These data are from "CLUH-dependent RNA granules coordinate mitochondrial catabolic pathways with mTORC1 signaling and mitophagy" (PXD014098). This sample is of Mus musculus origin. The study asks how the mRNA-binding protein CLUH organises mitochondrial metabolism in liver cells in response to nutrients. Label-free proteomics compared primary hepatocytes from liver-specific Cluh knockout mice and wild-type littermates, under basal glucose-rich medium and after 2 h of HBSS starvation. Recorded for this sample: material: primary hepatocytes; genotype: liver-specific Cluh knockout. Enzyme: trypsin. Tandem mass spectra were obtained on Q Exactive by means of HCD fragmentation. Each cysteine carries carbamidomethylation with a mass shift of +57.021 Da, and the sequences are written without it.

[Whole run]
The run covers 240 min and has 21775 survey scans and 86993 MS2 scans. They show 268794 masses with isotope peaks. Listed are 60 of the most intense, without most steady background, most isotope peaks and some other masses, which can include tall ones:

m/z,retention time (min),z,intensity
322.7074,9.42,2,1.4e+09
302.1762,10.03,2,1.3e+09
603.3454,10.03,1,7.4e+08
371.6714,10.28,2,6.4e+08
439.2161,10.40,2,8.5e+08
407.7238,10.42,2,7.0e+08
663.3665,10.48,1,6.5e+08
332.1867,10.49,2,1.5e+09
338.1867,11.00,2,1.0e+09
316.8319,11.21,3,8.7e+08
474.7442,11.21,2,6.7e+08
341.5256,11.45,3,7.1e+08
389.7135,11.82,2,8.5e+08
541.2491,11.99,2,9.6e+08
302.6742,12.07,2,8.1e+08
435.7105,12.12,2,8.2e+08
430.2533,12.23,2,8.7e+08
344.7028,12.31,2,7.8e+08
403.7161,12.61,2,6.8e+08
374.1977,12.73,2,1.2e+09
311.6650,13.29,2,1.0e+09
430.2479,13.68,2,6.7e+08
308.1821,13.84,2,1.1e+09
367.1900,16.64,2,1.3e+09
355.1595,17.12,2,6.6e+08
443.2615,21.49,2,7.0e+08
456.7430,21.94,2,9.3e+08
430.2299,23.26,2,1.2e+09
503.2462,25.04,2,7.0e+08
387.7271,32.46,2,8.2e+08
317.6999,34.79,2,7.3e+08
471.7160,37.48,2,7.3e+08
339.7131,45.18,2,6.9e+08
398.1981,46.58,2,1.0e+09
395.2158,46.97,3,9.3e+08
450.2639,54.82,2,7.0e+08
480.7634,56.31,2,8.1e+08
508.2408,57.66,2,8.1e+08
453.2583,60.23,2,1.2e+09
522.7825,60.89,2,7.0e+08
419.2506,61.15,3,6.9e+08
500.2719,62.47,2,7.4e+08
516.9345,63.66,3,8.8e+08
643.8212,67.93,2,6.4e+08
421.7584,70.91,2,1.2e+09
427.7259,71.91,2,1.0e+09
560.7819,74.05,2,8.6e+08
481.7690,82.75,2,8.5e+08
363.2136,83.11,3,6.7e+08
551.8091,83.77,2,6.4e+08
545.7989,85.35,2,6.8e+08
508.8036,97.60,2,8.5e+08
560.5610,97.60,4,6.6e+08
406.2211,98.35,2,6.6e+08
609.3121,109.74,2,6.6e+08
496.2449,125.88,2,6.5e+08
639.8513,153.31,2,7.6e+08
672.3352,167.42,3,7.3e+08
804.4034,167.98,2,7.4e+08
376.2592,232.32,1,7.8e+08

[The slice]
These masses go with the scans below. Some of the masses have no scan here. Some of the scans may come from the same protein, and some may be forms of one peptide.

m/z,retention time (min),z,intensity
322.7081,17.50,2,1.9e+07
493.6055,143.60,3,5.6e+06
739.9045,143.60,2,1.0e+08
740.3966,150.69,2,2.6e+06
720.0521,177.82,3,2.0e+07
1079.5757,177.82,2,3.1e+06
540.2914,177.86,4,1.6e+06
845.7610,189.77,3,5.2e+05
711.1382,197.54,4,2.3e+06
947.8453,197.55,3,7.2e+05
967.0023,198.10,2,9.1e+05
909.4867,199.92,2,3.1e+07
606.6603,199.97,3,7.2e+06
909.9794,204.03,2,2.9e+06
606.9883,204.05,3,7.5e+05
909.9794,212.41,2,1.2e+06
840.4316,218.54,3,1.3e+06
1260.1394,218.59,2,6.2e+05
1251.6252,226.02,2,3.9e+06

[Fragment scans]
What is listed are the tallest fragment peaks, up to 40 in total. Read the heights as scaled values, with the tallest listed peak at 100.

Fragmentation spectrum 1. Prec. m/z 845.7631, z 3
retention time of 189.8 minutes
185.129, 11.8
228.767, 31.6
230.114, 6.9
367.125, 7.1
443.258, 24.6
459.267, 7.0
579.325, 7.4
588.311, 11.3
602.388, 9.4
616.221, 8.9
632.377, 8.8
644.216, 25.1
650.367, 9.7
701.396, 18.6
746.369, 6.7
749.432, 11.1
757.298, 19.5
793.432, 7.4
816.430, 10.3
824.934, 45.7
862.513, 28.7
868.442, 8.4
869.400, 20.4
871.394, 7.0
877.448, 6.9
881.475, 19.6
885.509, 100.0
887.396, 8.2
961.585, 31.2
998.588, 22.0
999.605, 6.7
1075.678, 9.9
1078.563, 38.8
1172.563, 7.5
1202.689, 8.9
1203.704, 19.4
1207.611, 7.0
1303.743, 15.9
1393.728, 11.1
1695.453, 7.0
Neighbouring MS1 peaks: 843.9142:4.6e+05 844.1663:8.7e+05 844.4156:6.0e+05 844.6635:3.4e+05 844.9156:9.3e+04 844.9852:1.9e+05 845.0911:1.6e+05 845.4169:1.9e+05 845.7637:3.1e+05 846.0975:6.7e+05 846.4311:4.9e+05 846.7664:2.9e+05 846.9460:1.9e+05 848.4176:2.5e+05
Identified fragments: 602.388 y5; 885.509 y8; 443.258 y8++; 998.588 y9; 1202.689 y11; 1303.743 y12; 824.934 y15++; 881.475 y16++; 887.396 b7; 816.430 y15-NH3++; 644.216 b5-NH3; 757.298 b6-NH3; 869.400 b7-H2O; 230.114 a2
Top hit: QECGWLLPTM(ox)TGFLPADVKLDK, fairly high

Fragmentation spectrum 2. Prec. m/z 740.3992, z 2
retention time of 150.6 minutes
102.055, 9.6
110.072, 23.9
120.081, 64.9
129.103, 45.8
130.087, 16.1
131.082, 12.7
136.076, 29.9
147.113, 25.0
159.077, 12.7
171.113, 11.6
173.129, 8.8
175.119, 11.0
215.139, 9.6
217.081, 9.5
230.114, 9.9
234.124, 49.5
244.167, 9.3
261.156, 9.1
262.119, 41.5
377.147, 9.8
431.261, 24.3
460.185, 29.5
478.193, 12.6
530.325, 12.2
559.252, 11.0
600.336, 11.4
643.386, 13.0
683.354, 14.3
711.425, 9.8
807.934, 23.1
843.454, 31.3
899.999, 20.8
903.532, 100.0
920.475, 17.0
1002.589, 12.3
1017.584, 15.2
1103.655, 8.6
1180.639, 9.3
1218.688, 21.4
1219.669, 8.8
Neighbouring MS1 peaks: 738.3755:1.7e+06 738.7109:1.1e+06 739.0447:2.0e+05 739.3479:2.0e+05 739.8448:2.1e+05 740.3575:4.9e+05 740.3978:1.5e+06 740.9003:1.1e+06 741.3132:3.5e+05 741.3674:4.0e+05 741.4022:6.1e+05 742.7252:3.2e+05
Identified fragments: 147.113 y1; 261.156 y2; 431.261 y4; 530.325 y5; 903.532 y8; 1002.589 y9; 1103.655 y10; 1218.688 y11; 262.119 b2; 377.147 b3; 478.193 b4; 129.103 y1-H2O; 130.087 y1-NH3; 460.185 b4-H2O; 559.252 b5-H2O; 234.124 a2; 171.113 internal-GI; 217.081 internal-N(deam)T; 643.386 internal-PYIVGI; 120.081 imm F; 136.076 imm Y
Top hit: NFN(deam)TVPYIVGINK, high

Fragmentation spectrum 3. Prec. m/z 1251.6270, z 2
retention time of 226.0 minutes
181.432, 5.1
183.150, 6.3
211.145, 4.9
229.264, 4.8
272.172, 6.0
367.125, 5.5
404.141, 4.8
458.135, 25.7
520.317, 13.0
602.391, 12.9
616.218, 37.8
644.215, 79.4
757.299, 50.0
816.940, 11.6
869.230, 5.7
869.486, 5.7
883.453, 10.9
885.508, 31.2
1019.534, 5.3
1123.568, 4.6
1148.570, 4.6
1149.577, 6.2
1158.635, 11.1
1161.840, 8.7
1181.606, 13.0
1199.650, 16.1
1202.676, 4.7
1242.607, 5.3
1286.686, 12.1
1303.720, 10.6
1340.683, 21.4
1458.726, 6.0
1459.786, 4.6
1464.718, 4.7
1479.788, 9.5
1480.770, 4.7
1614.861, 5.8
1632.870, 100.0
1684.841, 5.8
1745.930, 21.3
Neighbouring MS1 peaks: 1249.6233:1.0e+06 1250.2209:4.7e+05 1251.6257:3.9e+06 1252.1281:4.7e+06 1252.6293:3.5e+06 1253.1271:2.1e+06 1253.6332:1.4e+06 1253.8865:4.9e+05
Compared with scan 1, this peptide measures about 33.03 Da lighter. The peaks in common include that scan's y5, y8, y11 and y12.
Identified fragments: 602.391 y5; 885.508 y8; 1202.676 y11; 1303.720 y12; 1632.870 y15; 816.940 y15++; 458.135 b4; 644.215 b5; 757.299 b6; 1614.861 y15-H2O; 616.218 a5; 183.150 internal-LP-CO; 211.145 internal-LP; 404.141 internal-CGW
Top hit: (pyro)-QECGWLLPTMTGFLPADVKLDK, fairly high

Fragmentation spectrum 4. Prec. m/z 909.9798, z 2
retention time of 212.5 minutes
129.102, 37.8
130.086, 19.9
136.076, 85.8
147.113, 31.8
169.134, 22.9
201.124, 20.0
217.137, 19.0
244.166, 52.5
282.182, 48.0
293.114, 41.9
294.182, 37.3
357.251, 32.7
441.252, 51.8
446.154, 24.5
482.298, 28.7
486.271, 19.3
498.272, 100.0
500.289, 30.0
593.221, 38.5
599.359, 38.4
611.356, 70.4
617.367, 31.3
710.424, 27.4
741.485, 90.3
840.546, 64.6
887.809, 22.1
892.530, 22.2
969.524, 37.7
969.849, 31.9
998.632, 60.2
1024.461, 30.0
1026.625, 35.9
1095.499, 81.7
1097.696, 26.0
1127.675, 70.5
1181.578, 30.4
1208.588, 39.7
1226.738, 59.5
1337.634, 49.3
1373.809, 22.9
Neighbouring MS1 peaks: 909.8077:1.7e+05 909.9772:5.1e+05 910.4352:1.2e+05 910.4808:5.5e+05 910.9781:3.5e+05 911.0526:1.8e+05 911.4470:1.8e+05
Identified fragments: 147.113 y1; 244.166 y2; 357.251 y3; 1026.625 y10; 1127.675 y11; 1226.738 y12; 1373.809 y13; 446.154 b4; 593.221 b5; 129.102 y1-H2O; 130.086 y1-NH3
Top hit: N(deam)SDQFVTSVLDGVVLPK, low; NSDQ(deam)FVTSVLDGVVLPK, very low
The site of the modification is ambiguous.

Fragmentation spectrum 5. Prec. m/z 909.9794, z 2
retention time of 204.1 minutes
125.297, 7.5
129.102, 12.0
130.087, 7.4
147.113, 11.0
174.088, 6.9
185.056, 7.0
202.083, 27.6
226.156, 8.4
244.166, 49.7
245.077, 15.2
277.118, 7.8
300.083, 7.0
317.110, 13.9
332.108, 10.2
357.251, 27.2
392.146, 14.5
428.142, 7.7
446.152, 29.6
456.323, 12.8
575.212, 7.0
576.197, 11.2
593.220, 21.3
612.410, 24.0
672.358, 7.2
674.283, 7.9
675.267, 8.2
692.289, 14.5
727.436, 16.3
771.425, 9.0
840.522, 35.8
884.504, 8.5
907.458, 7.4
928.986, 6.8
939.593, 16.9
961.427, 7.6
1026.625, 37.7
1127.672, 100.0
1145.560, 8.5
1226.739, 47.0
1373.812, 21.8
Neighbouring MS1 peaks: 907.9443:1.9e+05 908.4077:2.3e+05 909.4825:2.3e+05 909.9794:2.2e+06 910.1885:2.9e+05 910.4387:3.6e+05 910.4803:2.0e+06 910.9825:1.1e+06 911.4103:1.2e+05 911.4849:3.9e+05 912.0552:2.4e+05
Identified fragments: 147.113 y1; 244.166 y2; 357.251 y3; 456.323 y4; 612.410 y6; 727.436 y7; 840.522 y8; 939.593 y9; 1026.625 y10; 1127.672 y11; 1226.739 y12; 1373.812 y13; 202.083 b2; 317.110 b3; 446.152 b4; 593.220 b5; 692.289 b6; 129.102 y1-H2O; 130.087 y1-NH3; 226.156 y2-H2O; 185.056 b2-NH3; 300.083 b3-NH3; 428.142 b4-H2O; 575.212 b5-H2O; 576.197 b5-NH3; 674.283 b6-H2O; 675.267 b6-NH3; 961.427 b9-H2O; 174.088 a2; 245.077 internal-DQ(deam); 277.118 internal-Q(deam)F; 332.108 internal-SDQ(deam); 392.146 internal-DQ(deam)F
Top hit: NSDQ(deam)FVTSVLDGVVLPK, high

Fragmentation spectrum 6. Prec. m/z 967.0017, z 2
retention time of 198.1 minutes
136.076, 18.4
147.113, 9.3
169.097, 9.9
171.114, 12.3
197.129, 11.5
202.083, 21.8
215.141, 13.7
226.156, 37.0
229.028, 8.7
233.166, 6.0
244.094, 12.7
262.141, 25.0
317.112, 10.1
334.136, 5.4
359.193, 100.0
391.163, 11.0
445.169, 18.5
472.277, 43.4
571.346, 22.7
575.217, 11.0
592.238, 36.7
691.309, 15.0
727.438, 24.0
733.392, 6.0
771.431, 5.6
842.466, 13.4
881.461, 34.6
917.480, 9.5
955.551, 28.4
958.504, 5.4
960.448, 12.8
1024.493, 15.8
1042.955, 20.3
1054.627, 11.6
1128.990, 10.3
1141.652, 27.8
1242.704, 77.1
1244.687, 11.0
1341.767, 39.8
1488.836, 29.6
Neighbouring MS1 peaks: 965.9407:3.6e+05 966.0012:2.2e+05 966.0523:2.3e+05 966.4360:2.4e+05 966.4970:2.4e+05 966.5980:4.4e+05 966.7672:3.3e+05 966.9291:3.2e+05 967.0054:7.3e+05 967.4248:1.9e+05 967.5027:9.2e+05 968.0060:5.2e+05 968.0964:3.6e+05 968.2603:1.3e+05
Identified fragments: 262.141 y2; 359.193 y3; 472.277 y4; 571.346 y5; 727.438 y7; 842.466 y8; 955.551 y9; 1054.627 y10; 1141.652 y11; 1242.704 y12; 1341.767 y13; 1488.836 y14; 202.083 b2; 317.112 b3; 445.169 b4; 592.238 b5; 691.309 b6; 575.217 b5-NH3; 960.448 b9-H2O; 958.504 precursor-NH3++; 226.156 internal-PK; 244.094 internal-DQ; 391.163 internal-DQF
Top hit: NSDQFVTSVLDGVVLPKD, high

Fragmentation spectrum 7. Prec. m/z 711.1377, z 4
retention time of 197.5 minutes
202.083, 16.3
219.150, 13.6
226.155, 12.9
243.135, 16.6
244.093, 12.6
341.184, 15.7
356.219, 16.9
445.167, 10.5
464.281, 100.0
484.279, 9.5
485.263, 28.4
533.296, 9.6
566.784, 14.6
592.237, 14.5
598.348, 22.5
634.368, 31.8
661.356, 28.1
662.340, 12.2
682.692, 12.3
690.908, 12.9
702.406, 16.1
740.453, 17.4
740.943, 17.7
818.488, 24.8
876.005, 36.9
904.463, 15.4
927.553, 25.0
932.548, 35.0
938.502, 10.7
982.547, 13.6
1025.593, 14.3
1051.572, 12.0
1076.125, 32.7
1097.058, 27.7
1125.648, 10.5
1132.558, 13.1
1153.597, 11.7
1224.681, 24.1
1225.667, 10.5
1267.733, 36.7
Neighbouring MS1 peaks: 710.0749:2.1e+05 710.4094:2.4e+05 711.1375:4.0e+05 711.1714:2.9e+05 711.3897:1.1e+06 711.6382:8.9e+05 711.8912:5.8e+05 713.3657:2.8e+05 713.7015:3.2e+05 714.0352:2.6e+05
Compared with scan 6, this peptide measures about 908.53 Da heavier. Recurring here: that scan's b2, b4 and b5. Moved by the same mass: that scan's y3 to 1267.733 (y11 here).
Identified fragments: 702.406 y6; 927.553 y8; 464.281 y8++; 1267.733 y11; 634.368 y11++; 690.908 y12++; 740.453 y13++; 818.488 y15++; 876.005 y16++; 932.548 y17++; 1025.593 y19++; 1076.125 y20++; 1125.648 y21++; 202.083 b2; 445.167 b4; 592.237 b5; 226.155 internal-PK; 243.135 internal-EI; 244.093 internal-DQ; 341.184 internal-PKD; 356.219 internal-EIL
Top hit: NSDQFVTSVLDGVVLPKDPKEILAEK, high
Probable co-eluting peptide: ALHEQRLEEWRSSLQVTELLPMEIESGLEK [z=5] - 533.296 y5; 662.340 y6; 904.463 y8; 1132.558 y10

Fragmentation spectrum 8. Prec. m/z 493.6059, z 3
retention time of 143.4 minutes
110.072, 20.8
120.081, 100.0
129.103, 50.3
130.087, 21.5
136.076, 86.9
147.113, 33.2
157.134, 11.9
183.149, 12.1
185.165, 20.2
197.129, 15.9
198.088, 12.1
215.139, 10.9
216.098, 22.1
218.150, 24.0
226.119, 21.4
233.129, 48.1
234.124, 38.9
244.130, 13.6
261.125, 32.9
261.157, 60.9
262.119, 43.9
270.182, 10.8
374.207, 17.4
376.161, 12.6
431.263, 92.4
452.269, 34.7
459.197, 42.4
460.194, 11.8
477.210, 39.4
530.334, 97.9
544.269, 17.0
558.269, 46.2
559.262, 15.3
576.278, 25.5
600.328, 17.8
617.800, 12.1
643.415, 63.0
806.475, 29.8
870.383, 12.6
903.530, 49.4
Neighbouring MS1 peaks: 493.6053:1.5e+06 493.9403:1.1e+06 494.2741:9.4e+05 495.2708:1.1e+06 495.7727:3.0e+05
Against scan 2, the neutral mass is about 0.99 Da lighter. The peaks in common include scan 2's b2, y1, y2, y4, y5 and y8. Shifted by that mass: that scan's b3 to 376.161, b4 to 477.210.
Identified fragments: 147.113 y1; 261.157 y2; 431.263 y4; 530.334 y5; 643.415 y6; 806.475 y7; 903.530 y8; 452.269 y8++; 262.119 b2; 376.161 b3; 477.210 b4; 576.278 b5; 129.103 y1-H2O; 130.087 y1-NH3; 244.130 y2-NH3; 459.197 b4-H2O; 558.269 b5-H2O; 234.124 a2; 197.129 internal-VP; 198.088 internal-NT-H2O; 216.098 internal-NT; 233.129 internal-PY-CO; 261.125 internal-PY; 270.182 internal-IVG; 374.207 internal-PYI; 120.081 imm F; 136.076 imm Y
Top hit: NFNTVPYIVGINK, high

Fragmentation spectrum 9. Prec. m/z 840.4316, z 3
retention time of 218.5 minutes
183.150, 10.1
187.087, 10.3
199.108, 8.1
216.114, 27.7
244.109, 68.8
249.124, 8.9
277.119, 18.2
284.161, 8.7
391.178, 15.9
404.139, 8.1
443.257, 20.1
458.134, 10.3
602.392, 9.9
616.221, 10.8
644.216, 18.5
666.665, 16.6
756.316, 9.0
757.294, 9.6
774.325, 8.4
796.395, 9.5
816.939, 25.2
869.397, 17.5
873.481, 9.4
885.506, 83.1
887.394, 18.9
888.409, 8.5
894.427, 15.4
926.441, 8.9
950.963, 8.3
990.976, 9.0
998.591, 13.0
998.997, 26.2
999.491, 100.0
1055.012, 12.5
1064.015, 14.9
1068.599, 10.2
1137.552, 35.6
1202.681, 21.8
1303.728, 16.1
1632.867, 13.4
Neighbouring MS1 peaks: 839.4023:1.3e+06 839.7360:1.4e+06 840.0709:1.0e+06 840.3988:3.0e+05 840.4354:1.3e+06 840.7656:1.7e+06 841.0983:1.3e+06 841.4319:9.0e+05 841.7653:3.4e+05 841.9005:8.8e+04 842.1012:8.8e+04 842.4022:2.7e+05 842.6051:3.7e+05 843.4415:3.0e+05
Compared with scan 1, the neutral mass is about 15.99 Da lighter. Recurring here: scan 1's y5, y8, y8++, y9, y11 and y12. Moved by the same mass, divided by the ion's charge: scan 1's y15++ to 816.939, y16++ to 873.481.
Identified fragments: 602.392 y5; 885.506 y8; 443.257 y8++; 998.591 y9; 1202.681 y11; 1303.728 y12; 1632.867 y15; 816.939 y15++; 873.481 y16++; 774.325 b6; 458.134 b4-NH3; 644.216 b5-NH3; 756.316 b6-H2O; 757.294 b6-NH3; 869.397 b7-H2O; 199.108 internal-PT; 216.114 internal-GW-CO; 244.109 internal-GW; 404.139 internal-CGW
Top hit: QECGWLLPTMTGFLPADVKLDK, fairly high

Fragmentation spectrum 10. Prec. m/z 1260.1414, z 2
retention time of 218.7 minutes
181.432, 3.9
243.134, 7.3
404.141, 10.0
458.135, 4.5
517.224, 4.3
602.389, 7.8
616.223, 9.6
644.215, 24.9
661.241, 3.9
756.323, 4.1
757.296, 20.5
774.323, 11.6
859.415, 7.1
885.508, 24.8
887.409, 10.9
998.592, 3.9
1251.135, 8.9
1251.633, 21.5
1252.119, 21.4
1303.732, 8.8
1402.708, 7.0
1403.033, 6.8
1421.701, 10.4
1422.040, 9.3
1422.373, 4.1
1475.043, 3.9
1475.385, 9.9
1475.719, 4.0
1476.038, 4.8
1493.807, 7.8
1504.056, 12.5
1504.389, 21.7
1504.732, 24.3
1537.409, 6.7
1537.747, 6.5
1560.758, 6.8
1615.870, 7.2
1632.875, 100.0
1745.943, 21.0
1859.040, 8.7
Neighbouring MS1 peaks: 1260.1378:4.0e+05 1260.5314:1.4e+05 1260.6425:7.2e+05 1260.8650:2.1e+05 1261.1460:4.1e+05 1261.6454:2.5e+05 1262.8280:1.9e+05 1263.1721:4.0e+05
The same neutral mass as scan 9, at another charge and at about the same time. The peaks in common include that scan's b6, y5, y8, y9, y12 and y15.
Identified fragments: 602.389 y5; 885.508 y8; 998.592 y9; 1303.732 y12; 1632.875 y15; 1745.943 y16; 1859.040 y17; 661.241 b5; 774.323 b6; 887.409 b7; 458.135 b4-NH3; 644.215 b5-NH3; 756.323 b6-H2O; 757.296 b6-NH3; 859.415 a7; 1251.135 precursor-H2O++; 1251.633 precursor-NH3++; 404.141 internal-CGW; 517.224 internal-CGWL
Top hit: QECGWLLPTMTGFLPADVKLDK, fairly high

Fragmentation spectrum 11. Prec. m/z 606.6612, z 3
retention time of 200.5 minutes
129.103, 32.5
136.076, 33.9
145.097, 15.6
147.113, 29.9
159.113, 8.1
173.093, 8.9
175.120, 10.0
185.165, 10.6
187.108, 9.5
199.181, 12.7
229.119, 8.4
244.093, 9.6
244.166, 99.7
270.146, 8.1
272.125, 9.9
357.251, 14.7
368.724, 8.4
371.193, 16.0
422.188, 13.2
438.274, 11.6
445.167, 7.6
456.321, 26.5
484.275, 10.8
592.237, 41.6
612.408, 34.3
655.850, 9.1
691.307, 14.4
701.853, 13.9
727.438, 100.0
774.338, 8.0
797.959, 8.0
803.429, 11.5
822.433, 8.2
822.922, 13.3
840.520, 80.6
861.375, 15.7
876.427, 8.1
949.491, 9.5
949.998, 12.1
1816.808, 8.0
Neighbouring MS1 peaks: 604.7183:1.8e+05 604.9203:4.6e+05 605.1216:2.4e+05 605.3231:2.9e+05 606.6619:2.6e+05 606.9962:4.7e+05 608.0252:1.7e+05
Against scan 5, this peptide measures about 0.98 Da lighter. Recurring here: that scan's y1, y2, y3, y4, y6, y7 and y8. Shifted by that mass: that scan's b4 to 445.167, b5 to 592.237, b6 to 691.307.
Identified fragments: 147.113 y1; 244.166 y2; 357.251 y3; 456.321 y4; 612.408 y6; 727.438 y7; 840.520 y8; 445.167 b4; 592.237 b5; 691.307 b6; 129.103 y1-H2O; 774.338 b7-H2O; 861.375 b8-H2O; 159.113 internal-SV-CO; 187.108 internal-SV; 229.119 internal-LD; 244.093 internal-DQ; 272.125 internal-DGV; 371.193 internal-DGVV
Top hit: NSDQFVTSVLDGVVLPK, high

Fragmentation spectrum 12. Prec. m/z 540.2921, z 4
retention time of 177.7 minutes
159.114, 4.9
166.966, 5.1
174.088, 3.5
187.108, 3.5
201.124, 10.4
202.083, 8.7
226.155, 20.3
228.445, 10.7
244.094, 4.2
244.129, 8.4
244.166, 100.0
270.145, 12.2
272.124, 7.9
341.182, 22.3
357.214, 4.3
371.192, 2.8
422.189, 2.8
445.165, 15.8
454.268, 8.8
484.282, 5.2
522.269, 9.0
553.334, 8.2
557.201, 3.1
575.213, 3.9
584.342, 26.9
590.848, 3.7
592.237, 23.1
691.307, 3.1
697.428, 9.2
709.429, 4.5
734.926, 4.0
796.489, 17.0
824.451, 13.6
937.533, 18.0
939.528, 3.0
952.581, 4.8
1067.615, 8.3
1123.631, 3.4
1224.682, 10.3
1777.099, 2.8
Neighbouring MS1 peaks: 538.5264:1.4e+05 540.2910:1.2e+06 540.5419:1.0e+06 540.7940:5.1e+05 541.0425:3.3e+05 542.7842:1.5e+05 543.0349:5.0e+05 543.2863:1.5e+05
Against scan 6, this peptide measures about 225.15 Da heavier. The peaks in common include scan 6's b2, b4, b5 and b6. Shifted by that mass: that scan's y3 to 584.342 (y5 here), y4 to 697.428 (y6 here), y5 to 796.489 (y7 here), y7 to 952.581 (y9 here), y8 to 1067.615 (y10 here).
Identified fragments: 244.166 y2; 584.342 y5; 697.428 y6; 796.489 y7; 952.581 y9; 1067.615 y10; 590.848 y11++; 202.083 b2; 445.165 b4; 592.237 b5; 691.307 b6; 226.155 y2-H2O; 341.182 y3-H2O; 575.213 b5-NH3; 174.088 a2; 159.114 internal-SV-CO; 187.108 internal-SV; 201.124 internal-VT; 244.094 internal-DQ; 244.129 internal-KD; 272.124 internal-DGV; 371.192 internal-DGVV; 454.268 internal-LPKD
Top hit: NSDQFVTSVLDGVVLPKDPK, high

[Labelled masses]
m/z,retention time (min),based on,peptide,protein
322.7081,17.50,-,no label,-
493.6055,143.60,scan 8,NFNTVPYIVGINK,Ces1f (or a close relative)
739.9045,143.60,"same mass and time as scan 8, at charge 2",NFNTVPYIVGINK,Ces1f (or a close relative)
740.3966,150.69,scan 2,NFN(deam)TVPYIVGINK,Ces1f (or a close relative)
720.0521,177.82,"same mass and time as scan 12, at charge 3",NSDQFVTSVLDGVVLPKDPK,Ces1f
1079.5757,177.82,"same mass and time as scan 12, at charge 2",NSDQFVTSVLDGVVLPKDPK,Ces1f
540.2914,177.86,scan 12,NSDQFVTSVLDGVVLPKDPK,Ces1f
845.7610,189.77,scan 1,QECGWLLPTM(ox)TGFLPADVKLDK,Ces1f
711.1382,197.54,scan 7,NSDQFVTSVLDGVVLPKDPKEILAEK,Ces1f
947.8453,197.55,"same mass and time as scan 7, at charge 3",NSDQFVTSVLDGVVLPKDPKEILAEK,Ces1f
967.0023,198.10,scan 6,NSDQFVTSVLDGVVLPKD,Ces1f
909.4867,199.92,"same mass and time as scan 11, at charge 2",NSDQFVTSVLDGVVLPK,Ces1f
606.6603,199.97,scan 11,NSDQFVTSVLDGVVLPK,Ces1f
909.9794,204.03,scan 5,NSDQ(deam)FVTSVLDGVVLPK,Ces1f
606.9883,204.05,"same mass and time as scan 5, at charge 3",NSDQ(deam)FVTSVLDGVVLPK,Ces1f
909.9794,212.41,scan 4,N(deam)SDQFVTSVLDGVVLPK (site uncertain),Ces1f
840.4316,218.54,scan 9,QECGWLLPTMTGFLPADVKLDK,Ces1f
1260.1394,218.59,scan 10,QECGWLLPTMTGFLPADVKLDK,Ces1f
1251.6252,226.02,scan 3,(pyro)-QECGWLLPTMTGFLPADVKLDK,Ces1f

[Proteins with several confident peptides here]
- Scans 1, 2, 3, 4, 5, 6, 7, 8, 9, 10, 11 and 12: 6 peptides of Carboxylesterase 1F (Ces1f, Q91WU0). These scans cover residues 313-373 of its 561 residues. 1 of the peptides could also come from a close relative.